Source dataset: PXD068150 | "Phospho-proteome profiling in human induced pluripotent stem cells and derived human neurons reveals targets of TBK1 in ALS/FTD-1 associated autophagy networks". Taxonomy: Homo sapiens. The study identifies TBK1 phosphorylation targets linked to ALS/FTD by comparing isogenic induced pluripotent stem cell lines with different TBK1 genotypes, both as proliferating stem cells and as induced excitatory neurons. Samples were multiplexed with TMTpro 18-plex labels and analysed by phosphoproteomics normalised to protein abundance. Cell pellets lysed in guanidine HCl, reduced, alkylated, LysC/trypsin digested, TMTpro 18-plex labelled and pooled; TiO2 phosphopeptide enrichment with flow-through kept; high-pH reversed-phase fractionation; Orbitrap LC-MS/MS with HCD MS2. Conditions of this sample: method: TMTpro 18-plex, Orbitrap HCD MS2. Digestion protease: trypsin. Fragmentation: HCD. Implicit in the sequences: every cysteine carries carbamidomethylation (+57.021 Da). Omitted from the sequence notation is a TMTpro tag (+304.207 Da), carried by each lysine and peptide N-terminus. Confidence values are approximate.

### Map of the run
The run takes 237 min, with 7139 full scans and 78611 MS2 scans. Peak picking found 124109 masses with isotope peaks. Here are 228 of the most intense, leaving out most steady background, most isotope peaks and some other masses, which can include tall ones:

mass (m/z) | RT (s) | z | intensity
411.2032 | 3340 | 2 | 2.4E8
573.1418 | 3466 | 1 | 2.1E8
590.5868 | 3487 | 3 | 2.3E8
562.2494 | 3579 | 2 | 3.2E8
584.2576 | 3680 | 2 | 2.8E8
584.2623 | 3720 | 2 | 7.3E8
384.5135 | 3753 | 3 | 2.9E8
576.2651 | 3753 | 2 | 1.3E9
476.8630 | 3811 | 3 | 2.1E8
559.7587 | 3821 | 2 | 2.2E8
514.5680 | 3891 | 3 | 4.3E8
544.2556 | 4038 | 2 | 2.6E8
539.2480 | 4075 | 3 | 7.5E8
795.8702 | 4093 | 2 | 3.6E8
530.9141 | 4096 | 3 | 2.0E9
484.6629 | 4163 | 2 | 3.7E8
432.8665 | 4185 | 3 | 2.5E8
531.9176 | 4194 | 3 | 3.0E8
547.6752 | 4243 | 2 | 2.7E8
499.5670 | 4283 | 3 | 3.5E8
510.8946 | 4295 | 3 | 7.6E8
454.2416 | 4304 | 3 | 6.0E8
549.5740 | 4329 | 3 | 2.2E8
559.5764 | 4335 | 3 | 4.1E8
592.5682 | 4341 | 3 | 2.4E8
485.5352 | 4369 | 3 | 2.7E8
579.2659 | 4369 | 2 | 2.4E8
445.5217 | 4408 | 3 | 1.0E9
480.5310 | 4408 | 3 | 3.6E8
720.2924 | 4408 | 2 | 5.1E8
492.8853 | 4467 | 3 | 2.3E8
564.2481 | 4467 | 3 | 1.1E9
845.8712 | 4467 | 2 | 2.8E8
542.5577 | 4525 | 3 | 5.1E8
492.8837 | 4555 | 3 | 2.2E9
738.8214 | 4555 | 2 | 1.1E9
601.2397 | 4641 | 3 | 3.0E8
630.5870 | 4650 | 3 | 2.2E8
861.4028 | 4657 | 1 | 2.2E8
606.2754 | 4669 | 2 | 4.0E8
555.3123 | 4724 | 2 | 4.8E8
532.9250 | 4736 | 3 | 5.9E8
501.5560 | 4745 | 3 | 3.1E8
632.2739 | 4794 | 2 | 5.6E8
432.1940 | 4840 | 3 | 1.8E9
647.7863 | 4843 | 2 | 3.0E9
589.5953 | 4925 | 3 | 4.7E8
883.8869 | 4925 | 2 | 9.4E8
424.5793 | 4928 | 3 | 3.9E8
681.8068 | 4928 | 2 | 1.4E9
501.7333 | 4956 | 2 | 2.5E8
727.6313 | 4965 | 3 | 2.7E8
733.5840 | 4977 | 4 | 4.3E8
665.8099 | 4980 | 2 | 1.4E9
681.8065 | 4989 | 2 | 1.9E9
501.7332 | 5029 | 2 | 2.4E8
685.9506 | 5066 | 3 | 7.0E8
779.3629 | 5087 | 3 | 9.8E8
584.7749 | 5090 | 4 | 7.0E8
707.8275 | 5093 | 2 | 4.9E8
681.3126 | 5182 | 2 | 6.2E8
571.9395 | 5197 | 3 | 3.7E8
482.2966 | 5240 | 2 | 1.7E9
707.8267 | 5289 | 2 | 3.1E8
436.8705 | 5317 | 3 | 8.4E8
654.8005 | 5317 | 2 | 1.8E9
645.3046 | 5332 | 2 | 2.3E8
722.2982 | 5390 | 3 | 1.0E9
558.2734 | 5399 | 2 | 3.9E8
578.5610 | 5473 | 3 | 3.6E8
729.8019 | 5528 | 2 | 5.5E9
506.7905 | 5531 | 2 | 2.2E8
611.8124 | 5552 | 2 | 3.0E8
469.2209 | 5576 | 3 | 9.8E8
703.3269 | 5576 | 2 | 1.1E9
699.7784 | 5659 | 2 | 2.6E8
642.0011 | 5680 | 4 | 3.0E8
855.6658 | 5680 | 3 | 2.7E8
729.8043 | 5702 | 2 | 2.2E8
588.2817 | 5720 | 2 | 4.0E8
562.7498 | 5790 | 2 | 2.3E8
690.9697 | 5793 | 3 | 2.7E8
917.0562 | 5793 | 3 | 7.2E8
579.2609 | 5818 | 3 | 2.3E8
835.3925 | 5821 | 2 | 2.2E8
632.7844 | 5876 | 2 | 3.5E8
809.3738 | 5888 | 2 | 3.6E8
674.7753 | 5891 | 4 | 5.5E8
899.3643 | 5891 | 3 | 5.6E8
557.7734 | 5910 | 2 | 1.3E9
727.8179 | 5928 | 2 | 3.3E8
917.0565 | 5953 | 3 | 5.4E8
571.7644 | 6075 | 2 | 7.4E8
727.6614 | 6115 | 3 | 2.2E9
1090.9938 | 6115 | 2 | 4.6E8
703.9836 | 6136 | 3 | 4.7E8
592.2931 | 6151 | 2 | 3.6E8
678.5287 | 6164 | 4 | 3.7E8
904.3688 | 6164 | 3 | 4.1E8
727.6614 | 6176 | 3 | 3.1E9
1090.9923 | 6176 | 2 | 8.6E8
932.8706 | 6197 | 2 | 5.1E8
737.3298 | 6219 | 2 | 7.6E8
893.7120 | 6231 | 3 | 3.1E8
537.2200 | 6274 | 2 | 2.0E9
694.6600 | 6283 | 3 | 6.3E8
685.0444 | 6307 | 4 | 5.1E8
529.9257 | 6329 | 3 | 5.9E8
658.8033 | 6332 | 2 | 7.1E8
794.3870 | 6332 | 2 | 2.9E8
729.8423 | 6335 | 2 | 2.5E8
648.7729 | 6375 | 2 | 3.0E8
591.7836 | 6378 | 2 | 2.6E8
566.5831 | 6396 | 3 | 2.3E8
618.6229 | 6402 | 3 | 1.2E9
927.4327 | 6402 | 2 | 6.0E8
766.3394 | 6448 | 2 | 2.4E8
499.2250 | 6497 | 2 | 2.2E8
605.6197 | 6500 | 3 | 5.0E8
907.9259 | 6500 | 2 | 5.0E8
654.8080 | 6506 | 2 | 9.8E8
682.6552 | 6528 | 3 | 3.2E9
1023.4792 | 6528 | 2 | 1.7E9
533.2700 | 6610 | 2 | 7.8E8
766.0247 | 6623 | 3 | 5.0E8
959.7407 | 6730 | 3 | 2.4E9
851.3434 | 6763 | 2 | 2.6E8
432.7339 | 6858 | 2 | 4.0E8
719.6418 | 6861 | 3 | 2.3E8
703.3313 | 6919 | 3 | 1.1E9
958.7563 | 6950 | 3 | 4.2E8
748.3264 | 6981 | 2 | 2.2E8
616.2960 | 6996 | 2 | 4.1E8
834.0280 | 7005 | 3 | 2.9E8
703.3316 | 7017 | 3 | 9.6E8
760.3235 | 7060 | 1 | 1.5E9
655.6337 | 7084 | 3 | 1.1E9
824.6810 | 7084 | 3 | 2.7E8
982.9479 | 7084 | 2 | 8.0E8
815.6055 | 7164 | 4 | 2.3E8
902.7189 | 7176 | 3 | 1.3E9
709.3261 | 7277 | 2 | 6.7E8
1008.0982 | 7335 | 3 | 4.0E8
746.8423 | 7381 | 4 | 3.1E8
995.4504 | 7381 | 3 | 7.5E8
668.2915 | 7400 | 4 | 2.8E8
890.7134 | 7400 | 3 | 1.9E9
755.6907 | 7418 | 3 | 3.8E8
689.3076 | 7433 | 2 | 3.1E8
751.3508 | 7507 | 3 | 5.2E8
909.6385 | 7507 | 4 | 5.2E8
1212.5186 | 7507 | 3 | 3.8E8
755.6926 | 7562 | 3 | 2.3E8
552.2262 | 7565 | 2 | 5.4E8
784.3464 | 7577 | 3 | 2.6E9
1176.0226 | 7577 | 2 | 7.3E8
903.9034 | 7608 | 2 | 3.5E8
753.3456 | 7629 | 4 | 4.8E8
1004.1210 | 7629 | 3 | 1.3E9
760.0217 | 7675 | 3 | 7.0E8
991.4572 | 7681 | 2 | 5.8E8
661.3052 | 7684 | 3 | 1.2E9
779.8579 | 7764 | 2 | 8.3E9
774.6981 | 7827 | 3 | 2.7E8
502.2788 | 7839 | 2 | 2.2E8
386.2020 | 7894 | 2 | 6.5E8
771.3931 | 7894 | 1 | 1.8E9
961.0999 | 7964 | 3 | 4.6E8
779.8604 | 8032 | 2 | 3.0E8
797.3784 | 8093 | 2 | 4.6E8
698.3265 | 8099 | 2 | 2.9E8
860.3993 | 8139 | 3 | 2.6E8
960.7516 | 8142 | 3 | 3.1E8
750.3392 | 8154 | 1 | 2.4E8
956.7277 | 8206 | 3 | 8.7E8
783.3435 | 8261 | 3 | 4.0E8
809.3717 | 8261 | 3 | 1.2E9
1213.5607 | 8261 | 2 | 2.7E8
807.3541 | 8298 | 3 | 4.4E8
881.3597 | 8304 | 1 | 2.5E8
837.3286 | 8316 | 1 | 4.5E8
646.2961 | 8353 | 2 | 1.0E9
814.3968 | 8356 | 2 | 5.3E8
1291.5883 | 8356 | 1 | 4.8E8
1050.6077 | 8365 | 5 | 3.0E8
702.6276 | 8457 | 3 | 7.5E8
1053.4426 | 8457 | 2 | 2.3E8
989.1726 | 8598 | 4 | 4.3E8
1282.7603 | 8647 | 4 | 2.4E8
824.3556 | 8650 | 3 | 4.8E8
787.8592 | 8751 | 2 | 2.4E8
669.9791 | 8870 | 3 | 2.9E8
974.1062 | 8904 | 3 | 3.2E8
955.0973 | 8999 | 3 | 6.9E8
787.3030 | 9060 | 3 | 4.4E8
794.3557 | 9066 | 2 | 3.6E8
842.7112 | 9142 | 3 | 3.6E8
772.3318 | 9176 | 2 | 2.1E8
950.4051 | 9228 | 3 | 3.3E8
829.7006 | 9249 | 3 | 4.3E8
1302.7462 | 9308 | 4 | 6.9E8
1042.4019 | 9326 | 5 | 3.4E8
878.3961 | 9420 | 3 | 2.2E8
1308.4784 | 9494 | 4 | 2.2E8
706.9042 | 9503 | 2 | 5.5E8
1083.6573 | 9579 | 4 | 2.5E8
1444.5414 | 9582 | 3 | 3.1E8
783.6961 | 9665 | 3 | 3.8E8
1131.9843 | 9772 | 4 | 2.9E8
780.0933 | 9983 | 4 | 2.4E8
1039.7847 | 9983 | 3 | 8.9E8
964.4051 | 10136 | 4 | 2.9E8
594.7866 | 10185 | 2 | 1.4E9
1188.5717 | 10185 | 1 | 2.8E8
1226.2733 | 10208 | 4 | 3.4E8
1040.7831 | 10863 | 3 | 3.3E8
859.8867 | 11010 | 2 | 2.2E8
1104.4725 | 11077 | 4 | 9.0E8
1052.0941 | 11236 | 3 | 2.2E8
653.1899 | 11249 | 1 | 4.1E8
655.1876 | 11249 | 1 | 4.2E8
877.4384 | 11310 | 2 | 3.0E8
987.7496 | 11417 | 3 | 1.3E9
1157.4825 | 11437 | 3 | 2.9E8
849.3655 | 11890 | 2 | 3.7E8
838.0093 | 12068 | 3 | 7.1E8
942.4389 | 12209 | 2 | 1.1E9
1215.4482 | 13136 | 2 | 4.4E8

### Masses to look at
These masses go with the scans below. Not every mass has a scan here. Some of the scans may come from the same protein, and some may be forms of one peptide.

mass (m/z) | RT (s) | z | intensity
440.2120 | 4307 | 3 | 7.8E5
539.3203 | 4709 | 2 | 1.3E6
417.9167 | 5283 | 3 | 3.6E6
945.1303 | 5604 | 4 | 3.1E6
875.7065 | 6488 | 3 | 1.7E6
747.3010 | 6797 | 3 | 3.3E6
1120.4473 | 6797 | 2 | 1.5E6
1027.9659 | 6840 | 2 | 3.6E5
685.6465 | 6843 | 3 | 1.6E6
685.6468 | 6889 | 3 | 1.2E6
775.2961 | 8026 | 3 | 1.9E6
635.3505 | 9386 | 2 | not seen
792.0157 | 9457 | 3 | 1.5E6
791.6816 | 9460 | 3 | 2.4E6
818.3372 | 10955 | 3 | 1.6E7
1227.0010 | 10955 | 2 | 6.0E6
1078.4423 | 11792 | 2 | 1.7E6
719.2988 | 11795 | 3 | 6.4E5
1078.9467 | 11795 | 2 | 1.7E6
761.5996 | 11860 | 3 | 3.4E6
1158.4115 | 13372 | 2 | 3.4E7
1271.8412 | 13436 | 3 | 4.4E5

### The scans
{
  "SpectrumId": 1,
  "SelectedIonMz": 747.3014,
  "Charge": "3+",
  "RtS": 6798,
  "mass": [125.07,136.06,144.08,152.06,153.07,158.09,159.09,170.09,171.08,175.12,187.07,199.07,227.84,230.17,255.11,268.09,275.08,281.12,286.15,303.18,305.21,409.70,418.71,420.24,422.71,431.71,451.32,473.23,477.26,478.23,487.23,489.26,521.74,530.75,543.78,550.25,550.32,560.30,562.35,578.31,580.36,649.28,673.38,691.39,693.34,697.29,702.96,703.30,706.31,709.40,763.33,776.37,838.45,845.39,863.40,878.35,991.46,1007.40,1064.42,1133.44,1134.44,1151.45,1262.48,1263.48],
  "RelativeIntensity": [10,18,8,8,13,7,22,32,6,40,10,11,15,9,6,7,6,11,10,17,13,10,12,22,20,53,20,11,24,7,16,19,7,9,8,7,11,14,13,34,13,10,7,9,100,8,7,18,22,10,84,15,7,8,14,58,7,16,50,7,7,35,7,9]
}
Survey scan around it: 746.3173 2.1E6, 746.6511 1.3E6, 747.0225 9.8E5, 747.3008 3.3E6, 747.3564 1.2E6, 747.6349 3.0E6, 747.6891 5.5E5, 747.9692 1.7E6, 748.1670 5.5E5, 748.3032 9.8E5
Peptide: DGTDT(+79.97)SQSGEDGGCWQR, about even; or DGTDTS(+79.97)QSGEDGGCWQR, about even
Protein: Bromodomain-containing protein 7 (BRD7, Q9NPI1)
Matched peaks for the leading candidate: b4 at 693.34; y6 at 763.33; y7 at 878.35; y9 at 1064.42; y1 at 175.12; y10 at 1151.45; b3 at 578.31; b2 at 477.26; b1 at 420.24; immonium W at 159.09; y5 at 706.31; y3 at 489.26; y2 at 303.18; y8 at 1007.40; b5-H3PO4 at 776.37; b3-H2O at 560.30; b6-H3PO4 at 863.40; whole tag at 305.21; a3 at 550.32; internal-GE at 187.07; y4 at 649.28; y2-NH3 at 286.15; y11-NH3 isotope at 1263.48; y11-NH3 at 1262.48; y10-H2O isotope at 1134.44; y1-NH3 at 158.09; y10-H2O at 1133.44; b7-H3PO4 at 991.46; internal-GGC at 275.08

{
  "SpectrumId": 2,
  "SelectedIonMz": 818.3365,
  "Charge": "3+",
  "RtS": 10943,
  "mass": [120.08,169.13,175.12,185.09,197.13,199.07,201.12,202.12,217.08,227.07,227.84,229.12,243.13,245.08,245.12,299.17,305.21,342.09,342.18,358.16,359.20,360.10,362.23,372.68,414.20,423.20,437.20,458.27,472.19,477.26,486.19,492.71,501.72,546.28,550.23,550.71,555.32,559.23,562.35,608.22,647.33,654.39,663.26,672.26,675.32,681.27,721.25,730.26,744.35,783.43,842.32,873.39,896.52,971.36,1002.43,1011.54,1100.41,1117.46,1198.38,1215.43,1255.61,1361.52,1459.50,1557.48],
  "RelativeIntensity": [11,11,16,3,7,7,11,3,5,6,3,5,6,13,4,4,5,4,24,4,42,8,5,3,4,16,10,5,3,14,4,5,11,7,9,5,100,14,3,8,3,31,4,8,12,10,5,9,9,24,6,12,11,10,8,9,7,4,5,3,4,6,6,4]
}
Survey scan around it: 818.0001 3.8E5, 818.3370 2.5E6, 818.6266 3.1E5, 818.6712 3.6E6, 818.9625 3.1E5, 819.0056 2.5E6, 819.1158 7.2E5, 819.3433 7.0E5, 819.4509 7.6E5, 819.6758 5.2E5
Peptide: GDS(+79.97)ES(+79.97)EEDEDLEVPVPSR, almost certain
Protein: cAMP-dependent protein kinase type II-alpha regulatory subunit (PRKAR2A, P13861)
Matched peaks: y5 at 555.32; y3 at 359.20; y6 at 654.39; y3-NH3 at 342.18; y7 at 783.43; y1 at 175.12; b2 at 477.26; internal-ED at 245.08; b4-H3PO4 at 675.32; internal-VP-CO at 169.13; internal-DL-CO at 201.12; y8 at 896.52; b6-H3PO4 at 971.36; y9 at 1011.54; internal-DED at 360.10; b3-H3PO4 at 546.28; internal-VP at 197.13; b7-H3PO4 at 1100.41; internal-ED-H2O at 227.07; b10-H3PO4 at 1459.50; internal-LE at 243.13; b5-H3PO4 at 842.32; internal-DL at 229.12; b1 at 362.23; whole tag at 305.21; y4 at 458.27; internal-ED-CO at 217.08; b7 at 1198.38; b10 at 1557.48; y2-NH3 at 245.12; internal-EDL at 358.16; y11 at 1255.61; internal-DED-H2O at 342.09; internal-PS at 185.09; b8-H3PO4 at 1215.43

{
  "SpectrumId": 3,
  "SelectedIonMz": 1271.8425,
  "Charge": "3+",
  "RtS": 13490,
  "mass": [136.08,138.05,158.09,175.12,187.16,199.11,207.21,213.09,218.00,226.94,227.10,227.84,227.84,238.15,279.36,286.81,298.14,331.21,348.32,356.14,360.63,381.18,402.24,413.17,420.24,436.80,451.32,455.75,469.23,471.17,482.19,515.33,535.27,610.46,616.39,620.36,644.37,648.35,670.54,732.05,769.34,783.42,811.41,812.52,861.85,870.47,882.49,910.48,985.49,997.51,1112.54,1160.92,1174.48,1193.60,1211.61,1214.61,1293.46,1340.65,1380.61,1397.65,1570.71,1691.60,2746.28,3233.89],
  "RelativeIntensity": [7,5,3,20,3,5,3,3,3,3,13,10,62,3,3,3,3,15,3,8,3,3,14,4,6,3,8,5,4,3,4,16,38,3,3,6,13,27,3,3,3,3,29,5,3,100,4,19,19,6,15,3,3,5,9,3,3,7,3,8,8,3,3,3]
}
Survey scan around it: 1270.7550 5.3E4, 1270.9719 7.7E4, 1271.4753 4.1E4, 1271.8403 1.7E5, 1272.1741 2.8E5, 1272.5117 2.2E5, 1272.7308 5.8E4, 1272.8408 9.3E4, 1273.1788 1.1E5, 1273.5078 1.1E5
Peptide: DDIYVSDVEDDGDDT(+79.97)S(+79.97)LDS(+79.97)DLDPEELAGVR, highly likely
Protein: pre-rRNA 2'-O-ribose RNA methyltransferase FTSJ3 (FTSJ3, Q8IY81)
Matched peaks: y8 at 870.47; b2 at 535.27; b4 at 811.41; b3 at 648.35; y1 at 175.12; y9 at 985.49; b5 at 910.48; y5 at 515.33; b7 at 1112.54; y3 at 331.21; y4 at 402.24; internal-PE at 227.10; y6 at 644.37; b8 at 1211.61; internal-PEE at 356.14; y13-H3PO4 at 1397.65; b11 at 1570.71; immonium Y at 136.08; b9 at 1340.65; b6 at 997.51; a3 at 620.36; b1 at 420.24; internal-PE-CO at 199.11; b8-H2O at 1193.60; a5 at 882.49; internal-PEEL at 469.23; a4 at 783.42; y1-NH3 at 158.09; y12 at 1380.61; internal-DP at 213.09; internal-DPEE at 471.17

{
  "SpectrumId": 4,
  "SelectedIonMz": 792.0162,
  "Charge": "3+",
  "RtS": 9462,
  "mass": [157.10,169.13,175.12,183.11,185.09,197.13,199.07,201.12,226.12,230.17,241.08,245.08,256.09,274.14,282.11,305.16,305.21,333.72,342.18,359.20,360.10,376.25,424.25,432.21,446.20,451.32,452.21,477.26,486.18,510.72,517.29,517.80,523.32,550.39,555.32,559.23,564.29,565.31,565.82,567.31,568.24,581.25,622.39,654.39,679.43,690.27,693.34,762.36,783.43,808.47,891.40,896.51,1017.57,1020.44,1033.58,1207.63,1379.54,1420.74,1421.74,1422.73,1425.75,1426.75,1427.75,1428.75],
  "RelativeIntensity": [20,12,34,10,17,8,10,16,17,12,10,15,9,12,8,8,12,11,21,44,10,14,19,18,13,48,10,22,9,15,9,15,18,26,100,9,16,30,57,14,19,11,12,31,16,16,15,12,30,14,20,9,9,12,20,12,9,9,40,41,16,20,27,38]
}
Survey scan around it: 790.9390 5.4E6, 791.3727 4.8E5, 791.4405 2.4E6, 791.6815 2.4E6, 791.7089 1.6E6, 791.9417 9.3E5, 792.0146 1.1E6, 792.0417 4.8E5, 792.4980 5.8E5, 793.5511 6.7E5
Peptide: GDSES(+79.97)EEDEDLEVPVPSR as its M+1 isotope, almost certain
Protein: cAMP-dependent protein kinase type II-alpha regulatory subunit (PRKAR2A, P13861)
Matched peaks: y5 at 555.32; y3 at 359.20; y1 at 175.12; y6 at 654.39; y7 at 783.43; b2 at 477.26; y3-NH3 at 342.18; b6-H3PO4 at 891.40; b3 at 564.29; b4 at 693.34; whole tag at 305.21; b5-H3PO4 at 762.36; b7-H3PO4 at 1020.44; internal-DED at 360.10; b10-H3PO4 at 1379.54; y8 at 896.51

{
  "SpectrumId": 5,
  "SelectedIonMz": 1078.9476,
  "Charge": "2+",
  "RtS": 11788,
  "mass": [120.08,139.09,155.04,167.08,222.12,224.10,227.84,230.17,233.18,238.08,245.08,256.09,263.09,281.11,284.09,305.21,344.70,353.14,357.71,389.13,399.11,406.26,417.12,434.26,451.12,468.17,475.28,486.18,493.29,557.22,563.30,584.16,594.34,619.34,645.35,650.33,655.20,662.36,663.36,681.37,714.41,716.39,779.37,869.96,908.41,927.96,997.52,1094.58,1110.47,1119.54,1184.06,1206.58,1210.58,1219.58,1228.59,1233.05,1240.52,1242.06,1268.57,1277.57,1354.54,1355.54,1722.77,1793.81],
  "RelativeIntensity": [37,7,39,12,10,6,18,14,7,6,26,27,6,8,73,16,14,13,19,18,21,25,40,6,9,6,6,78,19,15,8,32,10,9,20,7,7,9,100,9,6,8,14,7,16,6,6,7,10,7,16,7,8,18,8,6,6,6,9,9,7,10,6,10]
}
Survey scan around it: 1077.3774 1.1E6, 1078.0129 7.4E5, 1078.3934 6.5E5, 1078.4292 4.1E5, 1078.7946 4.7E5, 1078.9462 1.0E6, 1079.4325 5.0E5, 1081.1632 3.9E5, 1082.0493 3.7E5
Peptide: EESEESDEDM(+15.99)GFGLFD as its M+1 isotope, highly likely
Protein: Putative ribosomal protein uL10-like (RPLP0P6, Q8NHW5) (or a close relative)
Matched peaks: immonium F at 120.08; a1 at 406.26; b5 at 908.41; whole tag at 305.21; b4 at 779.37; b9 isotope at 1355.54; b7 at 1110.47; y2 at 281.11; b2 at 563.30; b3 at 650.33; b9 at 1354.54; b1 at 434.26

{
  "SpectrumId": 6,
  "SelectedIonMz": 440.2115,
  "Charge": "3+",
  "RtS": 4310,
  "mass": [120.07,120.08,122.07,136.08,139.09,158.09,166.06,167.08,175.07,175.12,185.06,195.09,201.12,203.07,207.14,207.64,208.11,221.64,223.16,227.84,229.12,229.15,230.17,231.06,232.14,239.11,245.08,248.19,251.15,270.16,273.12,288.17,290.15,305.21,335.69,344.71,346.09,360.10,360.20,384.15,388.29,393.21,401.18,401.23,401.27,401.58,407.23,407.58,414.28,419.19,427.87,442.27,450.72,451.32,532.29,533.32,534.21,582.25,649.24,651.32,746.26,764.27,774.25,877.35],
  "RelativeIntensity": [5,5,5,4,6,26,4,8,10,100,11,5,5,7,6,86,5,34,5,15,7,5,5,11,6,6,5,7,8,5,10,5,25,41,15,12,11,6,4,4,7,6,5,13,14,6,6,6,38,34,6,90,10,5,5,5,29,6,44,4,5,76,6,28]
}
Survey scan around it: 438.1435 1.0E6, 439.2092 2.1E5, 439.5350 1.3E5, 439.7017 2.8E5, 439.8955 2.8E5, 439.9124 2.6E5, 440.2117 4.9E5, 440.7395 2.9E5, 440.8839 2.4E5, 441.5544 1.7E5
Peptide: HLDDDEDR, almost certain
Protein: Protein CASC3 (CASC3, O15234)
Matched peaks: y1 at 175.12; b1 at 442.27; y6 at 764.27; y5 at 649.24; whole tag at 305.21; a1 at 414.28; b1^2+ at 221.64; y3 at 419.19; y4 at 534.21; y7 at 877.35; y1-NH3 at 158.09; y2 at 290.15; b3^2+ at 335.69; internal-DD at 231.06; internal-DDD at 346.09; y2-NH3 at 273.12; b5^2+ at 450.72; internal-LD at 229.12; internal-DD-CO at 203.07; b4^2+ at 393.21; internal-DDE at 360.10; y3-H2O at 401.18; internal-DE at 245.08; internal-LD-CO at 201.12; y6-H2O at 746.26

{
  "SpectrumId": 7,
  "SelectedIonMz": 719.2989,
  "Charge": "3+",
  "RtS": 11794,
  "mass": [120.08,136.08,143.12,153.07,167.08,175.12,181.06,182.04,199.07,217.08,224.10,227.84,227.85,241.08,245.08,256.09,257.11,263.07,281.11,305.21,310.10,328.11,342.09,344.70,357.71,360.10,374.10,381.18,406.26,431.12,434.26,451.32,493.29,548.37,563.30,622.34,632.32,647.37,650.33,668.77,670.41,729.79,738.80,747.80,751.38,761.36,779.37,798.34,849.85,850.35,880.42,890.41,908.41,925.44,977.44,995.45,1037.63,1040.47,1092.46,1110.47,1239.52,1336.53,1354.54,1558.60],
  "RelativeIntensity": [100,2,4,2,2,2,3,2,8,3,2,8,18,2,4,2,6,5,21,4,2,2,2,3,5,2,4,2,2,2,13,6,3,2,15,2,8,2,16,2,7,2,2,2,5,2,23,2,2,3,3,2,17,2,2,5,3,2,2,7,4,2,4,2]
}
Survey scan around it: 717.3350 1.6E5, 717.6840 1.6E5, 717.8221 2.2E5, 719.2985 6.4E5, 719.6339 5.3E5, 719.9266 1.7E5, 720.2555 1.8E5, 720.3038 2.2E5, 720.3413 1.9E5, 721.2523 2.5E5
Peptide: EESEESDEDM(+15.99)GFGLFD, almost certain
Protein: Putative ribosomal protein uL10-like (RPLP0P6, Q8NHW5) (or a close relative)
Matched peaks: immonium F at 120.08; b4 at 779.37; y2 at 281.11; b5 at 908.41; b3 at 650.33; b2 at 563.30; b1 at 434.26; b3-H2O at 632.32; internal-ES-H2O at 199.07; b7 at 1110.47; internal-DM(+15.99) at 263.07; a4 at 751.38; b6 at 995.45; b9 at 1354.54; internal-DE at 245.08; whole tag at 305.21; b8 at 1239.52; internal-ES at 217.08; a5 at 880.42; b4-H2O at 761.36; b9-H2O at 1336.53; a1 at 406.26; b11 at 1558.60; b6-H2O at 977.44; internal-DED-H2O at 342.09; internal-DED at 360.10; a3 at 622.34; b7-H2O at 1092.46; b5-H2O at 890.41

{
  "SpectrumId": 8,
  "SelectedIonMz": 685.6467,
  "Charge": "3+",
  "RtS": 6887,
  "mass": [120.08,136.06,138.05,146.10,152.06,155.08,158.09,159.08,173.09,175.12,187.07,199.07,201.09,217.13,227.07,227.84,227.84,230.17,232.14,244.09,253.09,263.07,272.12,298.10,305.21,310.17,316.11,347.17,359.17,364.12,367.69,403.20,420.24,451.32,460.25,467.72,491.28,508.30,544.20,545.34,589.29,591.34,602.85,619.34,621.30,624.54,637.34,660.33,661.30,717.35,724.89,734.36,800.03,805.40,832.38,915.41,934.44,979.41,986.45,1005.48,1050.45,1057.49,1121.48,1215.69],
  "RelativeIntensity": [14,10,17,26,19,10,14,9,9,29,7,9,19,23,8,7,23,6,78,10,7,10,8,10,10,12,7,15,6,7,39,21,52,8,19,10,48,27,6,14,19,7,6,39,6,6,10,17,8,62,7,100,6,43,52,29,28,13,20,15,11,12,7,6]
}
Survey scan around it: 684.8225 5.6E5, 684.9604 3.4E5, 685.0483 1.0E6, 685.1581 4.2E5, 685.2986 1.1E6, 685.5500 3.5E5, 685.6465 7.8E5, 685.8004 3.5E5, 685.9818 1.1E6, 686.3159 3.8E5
Peptide: DAQDAEAAM(+15.99)DGAELDGR, almost certain
Protein: Serine/arginine-rich splicing factor 8 (SRSF8, Q9BRL6)
Matched peaks: b4 at 734.36; y2 at 232.14; y7 at 717.35; y8 at 832.38; b1 at 420.24; b2 at 491.28; b5 at 805.40; b3 at 619.34; y9-CH4SO at 915.41; y1 at 175.12; b6 at 934.44; y10-CH4SO at 986.45; internal-AE at 201.09; y5 at 589.29; y4 at 460.25; y6 at 660.33; b7 at 1005.48; y3 at 347.17; y1-NH3 at 158.09; y9 at 979.41; y11-CH4SO at 1057.49; y10 at 1050.45; whole tag at 305.21; internal-QD at 244.09; internal-M(+15.99)D at 263.07; internal-DAE-H2O at 298.10; internal-AE-CO at 173.09; internal-DA-CO at 159.08; internal-AEA at 272.12; internal-DAE at 316.11; internal-DA at 187.07; a3 at 591.34; y11 at 1121.48

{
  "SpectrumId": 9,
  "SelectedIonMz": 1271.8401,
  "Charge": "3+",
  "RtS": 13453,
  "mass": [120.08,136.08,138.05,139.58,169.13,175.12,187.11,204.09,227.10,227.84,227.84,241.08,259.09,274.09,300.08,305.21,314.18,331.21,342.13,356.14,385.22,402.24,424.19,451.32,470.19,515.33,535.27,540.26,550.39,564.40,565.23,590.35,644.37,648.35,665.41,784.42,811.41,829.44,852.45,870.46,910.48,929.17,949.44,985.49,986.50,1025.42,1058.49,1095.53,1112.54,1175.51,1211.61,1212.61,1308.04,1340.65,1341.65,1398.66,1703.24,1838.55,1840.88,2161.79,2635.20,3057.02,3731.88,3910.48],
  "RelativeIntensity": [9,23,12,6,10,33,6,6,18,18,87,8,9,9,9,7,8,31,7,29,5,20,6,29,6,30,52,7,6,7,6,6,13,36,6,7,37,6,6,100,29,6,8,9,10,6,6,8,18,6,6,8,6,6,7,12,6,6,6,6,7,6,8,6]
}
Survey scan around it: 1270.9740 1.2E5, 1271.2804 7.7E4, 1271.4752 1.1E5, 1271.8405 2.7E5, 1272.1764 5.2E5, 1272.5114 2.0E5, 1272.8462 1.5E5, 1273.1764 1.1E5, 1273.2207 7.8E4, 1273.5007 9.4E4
The same precursor as scan 3. Recurring here: scan 3's b9, y1, y3, y4, y5, y6, y8 and y9.
Peptide: DDIYVSDVEDDGDDT(+79.97)S(+79.97)LDS(+79.97)DLDPEELAGVR, more likely than not
Protein: pre-rRNA 2'-O-ribose RNA methyltransferase FTSJ3 (FTSJ3, Q8IY81), if the peptide is right
Matched peaks: y8 at 870.46; b2 at 535.27; b4 at 811.41; b3 at 648.35; y1 at 175.12; y3 at 331.21; y5 at 515.33; internal-PEE at 356.14; b5 at 910.48; immonium Y at 136.08; y4 at 402.24; b7 at 1112.54; internal-PE at 227.10; y6 at 644.37; y9 isotope at 986.50; y9 at 985.49; internal-EE at 259.09; y3-NH3 at 314.18; internal-EE-H2O at 241.08; b8 isotope at 1212.61; whole tag at 305.21; internal-DPE at 342.13; internal-PEELA at 540.26; b9 isotope at 1341.65; b8 at 1211.61; internal-VS at 187.11; y8-H2O at 852.45; b9 at 1340.65; y4-NH3 at 385.22

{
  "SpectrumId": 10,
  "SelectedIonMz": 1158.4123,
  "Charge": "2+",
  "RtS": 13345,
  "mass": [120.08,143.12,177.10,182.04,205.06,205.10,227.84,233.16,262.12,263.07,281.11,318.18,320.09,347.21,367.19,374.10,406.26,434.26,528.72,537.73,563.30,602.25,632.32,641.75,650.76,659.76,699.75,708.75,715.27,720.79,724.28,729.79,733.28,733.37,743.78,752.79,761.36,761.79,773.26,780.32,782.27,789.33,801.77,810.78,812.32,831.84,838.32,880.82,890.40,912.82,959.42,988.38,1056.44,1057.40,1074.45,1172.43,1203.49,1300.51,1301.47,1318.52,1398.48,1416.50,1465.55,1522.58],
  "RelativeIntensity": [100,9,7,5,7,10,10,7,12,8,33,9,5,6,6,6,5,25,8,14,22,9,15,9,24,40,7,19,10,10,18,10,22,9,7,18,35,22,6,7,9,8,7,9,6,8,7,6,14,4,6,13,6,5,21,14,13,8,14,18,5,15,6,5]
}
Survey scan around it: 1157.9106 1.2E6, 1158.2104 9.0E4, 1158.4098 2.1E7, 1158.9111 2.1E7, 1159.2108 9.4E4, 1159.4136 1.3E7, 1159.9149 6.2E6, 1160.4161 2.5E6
Compared with scan 7, the neutral mass is about 159.94 Da heavier. Shared peaks include scan 7's b1, b2 and y2.
Peptide: EES(+79.97)EES(+79.97)DEDM(+15.99)GFGLFD, almost certain
Protein: Putative ribosomal protein uL10-like (RPLP0P6, Q8NHW5) (or a close relative)
Matched peaks: immonium F at 120.08; b4-H3PO4 at 761.36; y2 at 281.11; b1 at 434.26; b2 at 563.30; b9-H3PO4 at 1416.50; b3-H3PO4 at 632.32; b5-H3PO4 at 890.40; b7-H3PO4 at 1172.43; b8-H3PO4 at 1301.47; b5 at 988.38; internal-GFG at 262.12; internal-FGL at 318.18; b6-H3PO4 at 1057.40; a1 at 406.26; internal-DM(+15.99)G at 320.09

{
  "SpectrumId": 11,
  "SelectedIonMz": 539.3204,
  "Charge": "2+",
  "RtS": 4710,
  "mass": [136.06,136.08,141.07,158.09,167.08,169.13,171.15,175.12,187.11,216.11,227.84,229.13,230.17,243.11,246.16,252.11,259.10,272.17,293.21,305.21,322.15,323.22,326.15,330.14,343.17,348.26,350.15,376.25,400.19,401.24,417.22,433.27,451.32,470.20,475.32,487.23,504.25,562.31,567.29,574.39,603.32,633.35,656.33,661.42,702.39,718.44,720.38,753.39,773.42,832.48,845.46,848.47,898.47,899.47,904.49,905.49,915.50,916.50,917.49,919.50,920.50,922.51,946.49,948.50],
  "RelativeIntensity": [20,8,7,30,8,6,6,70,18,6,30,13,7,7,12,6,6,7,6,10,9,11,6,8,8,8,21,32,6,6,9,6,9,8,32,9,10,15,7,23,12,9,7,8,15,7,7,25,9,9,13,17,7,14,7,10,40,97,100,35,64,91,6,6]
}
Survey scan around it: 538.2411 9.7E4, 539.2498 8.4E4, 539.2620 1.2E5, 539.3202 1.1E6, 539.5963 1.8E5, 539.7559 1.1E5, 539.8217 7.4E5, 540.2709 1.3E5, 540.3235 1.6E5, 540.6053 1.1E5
Peptide: AVVSGNAR, almost certain
Protein: Nucleolar protein 11 (NOL11, Q9H8H0)
Matched peaks: y1 at 175.12; b2 at 475.32; b1 at 376.25; y1-NH3 at 158.09; b3 at 574.39; y7 at 702.39; y2-NH3 at 229.13; y6 at 603.32; y2 at 246.16; y5 at 504.25; whole tag at 305.21; y5-NH3 at 487.23; y4 at 417.22; b6 at 832.48; internal-SGNA at 330.14; y3-NH3 at 343.17; b4 at 661.42; a1 at 348.26; b5 at 718.44; internal-GNA at 243.11; internal-SGN at 259.10; y4-NH3 at 400.19

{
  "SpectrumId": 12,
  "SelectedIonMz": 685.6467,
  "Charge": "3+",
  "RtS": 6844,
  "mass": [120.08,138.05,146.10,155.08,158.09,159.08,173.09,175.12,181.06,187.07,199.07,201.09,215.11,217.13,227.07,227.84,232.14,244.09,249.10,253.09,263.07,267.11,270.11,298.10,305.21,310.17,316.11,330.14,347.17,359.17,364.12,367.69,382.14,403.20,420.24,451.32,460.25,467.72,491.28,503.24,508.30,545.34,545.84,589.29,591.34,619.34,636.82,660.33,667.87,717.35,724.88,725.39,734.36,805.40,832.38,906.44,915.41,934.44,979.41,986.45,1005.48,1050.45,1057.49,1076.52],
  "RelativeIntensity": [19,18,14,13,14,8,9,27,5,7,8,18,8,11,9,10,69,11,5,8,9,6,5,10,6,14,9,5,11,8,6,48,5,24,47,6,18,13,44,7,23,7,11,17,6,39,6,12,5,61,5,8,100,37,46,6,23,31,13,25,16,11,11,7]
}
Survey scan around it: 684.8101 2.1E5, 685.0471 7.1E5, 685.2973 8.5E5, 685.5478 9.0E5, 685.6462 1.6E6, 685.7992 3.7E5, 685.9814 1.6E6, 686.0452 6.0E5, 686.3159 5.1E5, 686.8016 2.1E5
The same precursor as scan 8. Shared peaks include that scan's y3, y4, y5, y6, y7, y8, y9 and y10.
Peptide: DAQDAEAAM(+15.99)DGAELDGR, almost certain
Protein: Serine/arginine-rich splicing factor 8 (SRSF8, Q9BRL6)
Matched peaks: b4 at 734.36; y2 at 232.14; y7 at 717.35; b1 at 420.24; y8 at 832.38; b2 at 491.28; b3 at 619.34; b5 at 805.40; b6 at 934.44; y1 at 175.12; y10-CH4SO at 986.45; y9-CH4SO at 915.41; internal-AE at 201.09; y4 at 460.25; y5 at 589.29; b7 at 1005.48; y1-NH3 at 158.09; y9 at 979.41; y6 at 660.33; y11-CH4SO at 1057.49; internal-QD at 244.09; y10 at 1050.45; y3 at 347.17; internal-DAE-H2O at 298.10; internal-M(+15.99)D at 263.07; internal-AE-CO at 173.09; internal-DAE at 316.11; y2-NH3 at 215.11; internal-DA-CO at 159.08; b8 at 1076.52; internal-DA at 187.07; whole tag at 305.21; a6 at 906.44; a3 at 591.34; y3-NH3 at 330.14

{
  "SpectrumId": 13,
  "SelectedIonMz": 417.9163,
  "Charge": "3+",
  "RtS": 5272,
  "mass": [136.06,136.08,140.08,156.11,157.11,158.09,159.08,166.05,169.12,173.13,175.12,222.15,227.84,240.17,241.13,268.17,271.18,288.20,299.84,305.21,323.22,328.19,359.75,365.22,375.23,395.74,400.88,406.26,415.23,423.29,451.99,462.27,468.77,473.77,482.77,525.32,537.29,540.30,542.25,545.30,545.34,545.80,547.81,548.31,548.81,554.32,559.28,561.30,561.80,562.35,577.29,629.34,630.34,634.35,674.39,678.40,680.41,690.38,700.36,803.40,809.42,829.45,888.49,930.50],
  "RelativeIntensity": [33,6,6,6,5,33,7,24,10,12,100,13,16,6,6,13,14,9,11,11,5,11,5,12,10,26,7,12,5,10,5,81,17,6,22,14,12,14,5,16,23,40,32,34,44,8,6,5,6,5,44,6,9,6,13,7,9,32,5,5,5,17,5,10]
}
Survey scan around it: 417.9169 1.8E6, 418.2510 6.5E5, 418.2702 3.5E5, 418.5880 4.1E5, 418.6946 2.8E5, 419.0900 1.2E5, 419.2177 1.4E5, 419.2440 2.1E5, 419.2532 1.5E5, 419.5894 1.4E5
Peptide: TRLDSSIR, almost certain
Protein: Ras GTPase-activating-like protein IQGAP1 (IQGAP1, P46940)
Matched peaks: y1 at 175.12; y4 at 462.27; y5 at 577.29; y1-NH3 at 158.09; y6 at 690.38; b4^2+ at 395.74; b2-NH3 at 545.34; b6^2+ at 482.77; y7-NH3 at 829.45; y2-NH3 at 271.18; b1 at 406.26; whole tag at 305.21; y3 at 375.23; y2 at 288.20; y5-H2O at 559.28; b6-H2O^2+ at 473.77; y7-NH3^2+ at 415.23; y1-H2O at 157.11

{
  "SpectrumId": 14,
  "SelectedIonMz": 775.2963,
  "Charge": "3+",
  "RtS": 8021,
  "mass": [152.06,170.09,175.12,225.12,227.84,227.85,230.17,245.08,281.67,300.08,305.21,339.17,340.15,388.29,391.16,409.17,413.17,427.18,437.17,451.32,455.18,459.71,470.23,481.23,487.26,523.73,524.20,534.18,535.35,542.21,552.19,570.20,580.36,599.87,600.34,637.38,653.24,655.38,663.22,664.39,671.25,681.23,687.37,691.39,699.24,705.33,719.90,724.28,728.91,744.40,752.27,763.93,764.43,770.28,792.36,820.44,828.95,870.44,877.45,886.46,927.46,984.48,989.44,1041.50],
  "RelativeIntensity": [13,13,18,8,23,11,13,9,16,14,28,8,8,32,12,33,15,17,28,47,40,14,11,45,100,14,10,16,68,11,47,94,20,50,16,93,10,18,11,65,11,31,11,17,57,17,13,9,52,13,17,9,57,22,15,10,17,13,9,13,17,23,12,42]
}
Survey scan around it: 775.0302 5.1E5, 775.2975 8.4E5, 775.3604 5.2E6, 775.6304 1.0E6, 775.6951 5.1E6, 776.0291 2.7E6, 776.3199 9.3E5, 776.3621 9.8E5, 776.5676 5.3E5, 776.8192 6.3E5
Peptide: GGGS(+79.97)CSGS(+79.97)AGGGGS(+79.97)GSLPSQR, about even; or GGGSCS(+79.97)GS(+79.97)AGGGGS(+79.97)GSLPSQR, less likely
Protein: Protein CASC3 (CASC3, O15234)
Matched peaks for the leading candidate: y4 at 487.26; y12-H3PO4 at 1041.50; whole tag at 305.21; y11-H3PO4 at 984.48; y1 at 175.12; y10-H3PO4 at 927.46; b5-H3PO4 at 705.33; y5 at 600.34; b6-H3PO4 at 792.36; y9-H3PO4 at 870.44; y7 at 744.40; y4-NH3 at 470.23; y6 at 687.37

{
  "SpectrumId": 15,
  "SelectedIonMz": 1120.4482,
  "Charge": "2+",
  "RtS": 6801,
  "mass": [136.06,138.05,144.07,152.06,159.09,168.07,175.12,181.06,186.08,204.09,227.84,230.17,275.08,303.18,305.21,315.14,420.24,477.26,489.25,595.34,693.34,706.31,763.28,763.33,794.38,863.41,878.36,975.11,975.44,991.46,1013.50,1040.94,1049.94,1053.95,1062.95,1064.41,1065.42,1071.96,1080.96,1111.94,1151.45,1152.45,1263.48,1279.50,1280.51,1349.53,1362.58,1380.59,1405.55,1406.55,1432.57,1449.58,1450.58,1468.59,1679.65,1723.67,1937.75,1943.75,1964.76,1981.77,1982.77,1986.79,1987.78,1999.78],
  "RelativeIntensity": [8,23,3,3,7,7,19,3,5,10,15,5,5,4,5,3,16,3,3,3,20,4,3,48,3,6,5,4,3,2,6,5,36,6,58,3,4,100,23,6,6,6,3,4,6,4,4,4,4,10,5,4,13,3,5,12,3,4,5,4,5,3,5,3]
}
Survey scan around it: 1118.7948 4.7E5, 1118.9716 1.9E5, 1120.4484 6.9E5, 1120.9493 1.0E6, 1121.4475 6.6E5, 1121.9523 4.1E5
Peptide: DGTDTS(+79.97)QSGEDGGCWQR, highly likely
Protein: Bromodomain-containing protein 7 (BRD7, Q9NPI1)
Matched peaks: y6 at 763.33; b4 at 693.34; y1 at 175.12; b1 at 420.24; immonium W at 159.09; y10 isotope at 1152.45; y11 isotope at 1280.51; parent-NH3^2+ at 1111.94; y10 at 1151.45; b6-H3PO4 at 863.41; whole tag at 305.21; internal-GGC at 275.08; y7 at 878.36; y2 at 303.18; y13-H3PO4 at 1449.58; y11 at 1279.50; y5 at 706.31; b5 at 794.38; y9 at 1064.41; y3 at 489.25; b2 at 477.26; b7-H3PO4 at 991.46

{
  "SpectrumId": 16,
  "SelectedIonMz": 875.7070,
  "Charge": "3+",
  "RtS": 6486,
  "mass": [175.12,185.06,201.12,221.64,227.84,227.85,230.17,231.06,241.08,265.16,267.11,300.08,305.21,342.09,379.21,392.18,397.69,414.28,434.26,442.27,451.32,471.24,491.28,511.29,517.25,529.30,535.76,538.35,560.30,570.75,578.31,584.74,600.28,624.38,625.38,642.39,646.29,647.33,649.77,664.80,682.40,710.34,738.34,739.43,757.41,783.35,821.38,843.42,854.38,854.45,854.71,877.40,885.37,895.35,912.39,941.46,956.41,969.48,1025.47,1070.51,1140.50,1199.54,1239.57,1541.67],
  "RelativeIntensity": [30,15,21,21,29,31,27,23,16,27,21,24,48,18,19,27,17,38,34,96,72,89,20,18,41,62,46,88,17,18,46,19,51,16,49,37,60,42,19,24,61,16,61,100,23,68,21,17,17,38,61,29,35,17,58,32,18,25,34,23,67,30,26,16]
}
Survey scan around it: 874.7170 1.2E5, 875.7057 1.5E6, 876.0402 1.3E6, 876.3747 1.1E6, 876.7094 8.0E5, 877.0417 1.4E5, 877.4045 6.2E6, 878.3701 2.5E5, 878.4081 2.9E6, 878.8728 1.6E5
Peptide: EGSCM(+15.99)AEDDAVDIEHENNNR, almost certain
Protein: E3 ubiquitin-protein ligase RNF220 (RNF220, Q5VTB9)
Matched peaks: y6 at 783.35; y9 at 1140.50; b4 at 738.34; y5 at 646.29; y7 at 912.39; whole tag at 305.21; b3 at 578.31; y4 at 517.25; b5 at 885.37; b1 at 434.26; y8 at 1025.47; y1 at 175.12; y6^2+ at 392.18; y10 at 1239.57; b5-CH4SO at 821.38; b2 at 491.28; b6 at 956.41; y9^2+ at 570.75; b3-H2O at 560.30; parent-CH4SO^3+ at 854.38; a4 at 710.34

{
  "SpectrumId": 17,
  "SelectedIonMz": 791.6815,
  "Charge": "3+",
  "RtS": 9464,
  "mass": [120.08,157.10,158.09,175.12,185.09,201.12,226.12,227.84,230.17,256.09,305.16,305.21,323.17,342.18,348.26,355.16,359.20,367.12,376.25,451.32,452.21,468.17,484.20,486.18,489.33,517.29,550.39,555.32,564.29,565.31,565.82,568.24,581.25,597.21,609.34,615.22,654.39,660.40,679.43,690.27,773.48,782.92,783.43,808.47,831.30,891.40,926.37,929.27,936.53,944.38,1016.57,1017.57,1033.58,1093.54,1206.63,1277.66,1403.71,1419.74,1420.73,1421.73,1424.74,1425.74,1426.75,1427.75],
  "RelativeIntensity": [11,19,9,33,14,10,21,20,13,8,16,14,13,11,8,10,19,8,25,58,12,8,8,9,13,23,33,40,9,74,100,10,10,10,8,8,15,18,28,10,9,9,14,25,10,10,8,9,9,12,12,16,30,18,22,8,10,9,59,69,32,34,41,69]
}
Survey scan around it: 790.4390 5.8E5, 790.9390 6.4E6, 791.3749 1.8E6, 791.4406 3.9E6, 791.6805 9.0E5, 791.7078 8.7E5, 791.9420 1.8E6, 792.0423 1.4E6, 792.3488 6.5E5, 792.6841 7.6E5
Against scan 2, this peptide measures about 79.97 Da lighter. The peaks in common include that scan's y1, y3, y5, y6 and y7.
Peptide: GDSES(+79.97)EEDEDLEVPVPSR, highly likely
Protein: cAMP-dependent protein kinase type II-alpha regulatory subunit (PRKAR2A, P13861)
Matched peaks: y5 at 555.32; y1 at 175.12; y3 at 359.20; y6 at 654.39; whole tag at 305.21; y7 at 783.43; y3-NH3 at 342.18; b6-H3PO4 at 891.40; y1-NH3 at 158.09; b3 at 564.29

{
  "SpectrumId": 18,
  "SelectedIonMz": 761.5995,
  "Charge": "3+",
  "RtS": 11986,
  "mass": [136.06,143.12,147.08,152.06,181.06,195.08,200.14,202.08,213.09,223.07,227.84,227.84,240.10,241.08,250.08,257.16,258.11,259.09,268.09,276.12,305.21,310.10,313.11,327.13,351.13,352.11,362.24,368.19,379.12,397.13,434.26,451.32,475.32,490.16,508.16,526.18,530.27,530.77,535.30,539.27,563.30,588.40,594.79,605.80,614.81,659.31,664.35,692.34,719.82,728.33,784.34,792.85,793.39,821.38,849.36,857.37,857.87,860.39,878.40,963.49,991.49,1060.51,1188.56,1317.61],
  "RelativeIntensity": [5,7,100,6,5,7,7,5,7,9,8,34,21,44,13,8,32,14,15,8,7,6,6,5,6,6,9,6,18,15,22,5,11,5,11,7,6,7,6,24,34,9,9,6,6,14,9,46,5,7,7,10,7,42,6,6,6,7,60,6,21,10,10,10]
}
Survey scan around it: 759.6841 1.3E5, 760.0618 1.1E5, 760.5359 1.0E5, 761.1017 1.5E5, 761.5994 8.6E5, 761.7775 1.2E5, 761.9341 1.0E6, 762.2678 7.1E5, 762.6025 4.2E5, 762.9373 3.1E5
Peptide: no peptide assigned

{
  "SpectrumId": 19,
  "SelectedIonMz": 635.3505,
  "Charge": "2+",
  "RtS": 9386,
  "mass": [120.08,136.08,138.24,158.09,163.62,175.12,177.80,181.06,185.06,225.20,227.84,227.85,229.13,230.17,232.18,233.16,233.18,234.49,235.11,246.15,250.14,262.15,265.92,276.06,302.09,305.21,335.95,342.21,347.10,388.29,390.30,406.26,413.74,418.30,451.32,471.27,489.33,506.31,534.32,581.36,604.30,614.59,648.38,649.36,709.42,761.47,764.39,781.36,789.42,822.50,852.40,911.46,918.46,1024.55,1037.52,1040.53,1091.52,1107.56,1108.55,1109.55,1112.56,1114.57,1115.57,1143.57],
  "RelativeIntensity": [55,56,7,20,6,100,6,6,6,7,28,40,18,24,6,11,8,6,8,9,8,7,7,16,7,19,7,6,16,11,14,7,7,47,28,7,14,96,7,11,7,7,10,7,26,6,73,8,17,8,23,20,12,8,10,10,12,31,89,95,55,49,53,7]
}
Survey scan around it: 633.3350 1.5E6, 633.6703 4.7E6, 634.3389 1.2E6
Peptide: LACDFLAR, almost certain
Protein: pre-rRNA 2'-O-ribose RNA methyltransferase FTSJ3 (FTSJ3, Q8IY81)
Matched peaks: y1 at 175.12; y4 at 506.31; b4 at 764.39; immonium F at 120.08; b1 at 418.30; y7 at 852.40; y1-NH3 at 158.09; b5 at 911.46; whole tag at 305.21; y2-NH3 at 229.13; internal-ACD at 347.10; b2 at 489.33; a1 at 390.30; y2 at 246.15; y6 at 781.36; b6 at 1024.55; y5-NH3 at 604.30; b3 at 649.36; y3-NH3 at 342.21

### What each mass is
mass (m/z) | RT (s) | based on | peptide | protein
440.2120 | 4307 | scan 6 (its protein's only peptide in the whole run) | HLDDDEDR | CASC3 (rests on one peptide)
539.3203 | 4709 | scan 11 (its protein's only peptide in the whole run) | AVVSGNAR | NOL11 (rests on one peptide)
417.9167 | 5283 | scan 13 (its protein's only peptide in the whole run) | TRLDSSIR | IQGAP1 (rests on one peptide)
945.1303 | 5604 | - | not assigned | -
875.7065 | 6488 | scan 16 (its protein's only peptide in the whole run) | EGSCM(+15.99)AEDDAVDIEHENNNR | RNF220 (rests on one peptide)
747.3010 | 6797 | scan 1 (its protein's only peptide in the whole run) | DGTDT(+79.97)SQSGEDGGCWQR (site uncertain) | BRD7 (rests on one peptide)
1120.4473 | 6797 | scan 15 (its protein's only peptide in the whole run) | DGTDTS(+79.97)QSGEDGGCWQR | BRD7 (rests on one peptide)
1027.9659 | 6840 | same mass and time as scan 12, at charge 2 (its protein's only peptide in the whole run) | DAQDAEAAM(+15.99)DGAELDGR | SRSF8 (rests on one peptide)
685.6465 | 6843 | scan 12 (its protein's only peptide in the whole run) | DAQDAEAAM(+15.99)DGAELDGR | SRSF8 (rests on one peptide)
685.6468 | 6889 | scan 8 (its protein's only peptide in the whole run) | DAQDAEAAM(+15.99)DGAELDGR | SRSF8 (rests on one peptide)
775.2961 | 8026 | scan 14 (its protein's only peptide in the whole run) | GGGS(+79.97)CSGS(+79.97)AGGGGS(+79.97)GSLPSQR (site uncertain) | CASC3 (rests on one peptide)
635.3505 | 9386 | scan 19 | LACDFLAR | FTSJ3
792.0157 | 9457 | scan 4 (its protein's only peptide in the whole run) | GDSES(+79.97)EEDEDLEVPVPSR as its M+1 isotope | PRKAR2A (rests on one peptide)
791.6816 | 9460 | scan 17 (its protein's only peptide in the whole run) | GDSES(+79.97)EEDEDLEVPVPSR | PRKAR2A (rests on one peptide)
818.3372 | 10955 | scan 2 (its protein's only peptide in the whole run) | GDS(+79.97)ES(+79.97)EEDEDLEVPVPSR | PRKAR2A (rests on one peptide)
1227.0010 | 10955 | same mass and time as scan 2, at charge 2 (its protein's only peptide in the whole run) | GDS(+79.97)ES(+79.97)EEDEDLEVPVPSR | PRKAR2A (rests on one peptide)
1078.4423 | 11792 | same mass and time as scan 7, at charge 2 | EESEESDEDM(+15.99)GFGLFD | RPLP0P6 (or a close relative)
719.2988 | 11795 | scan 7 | EESEESDEDM(+15.99)GFGLFD | RPLP0P6 (or a close relative)
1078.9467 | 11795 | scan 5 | EESEESDEDM(+15.99)GFGLFD as its M+1 isotope | RPLP0P6 (or a close relative)
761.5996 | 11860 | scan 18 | not assigned | -
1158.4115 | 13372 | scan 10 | EES(+79.97)EES(+79.97)DEDM(+15.99)GFGLFD | RPLP0P6 (or a close relative)
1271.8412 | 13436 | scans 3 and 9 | DDIYVSDVEDDGDDT(+79.97)S(+79.97)LDS(+79.97)DLDPEELAGVR | FTSJ3

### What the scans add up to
- Scans 3 and 19: 2 peptides of pre-rRNA 2'-O-ribose RNA methyltransferase FTSJ3 (FTSJ3, Q8IY81). These scans cover residues 143-150 and 453-482 of its 847 residues. Scan 9 may belong here too.
- Scans 6 and 14: 2 peptides of Protein CASC3 (CASC3, O15234). These scans cover residues 32-52 and 169-176 of its 703 residues.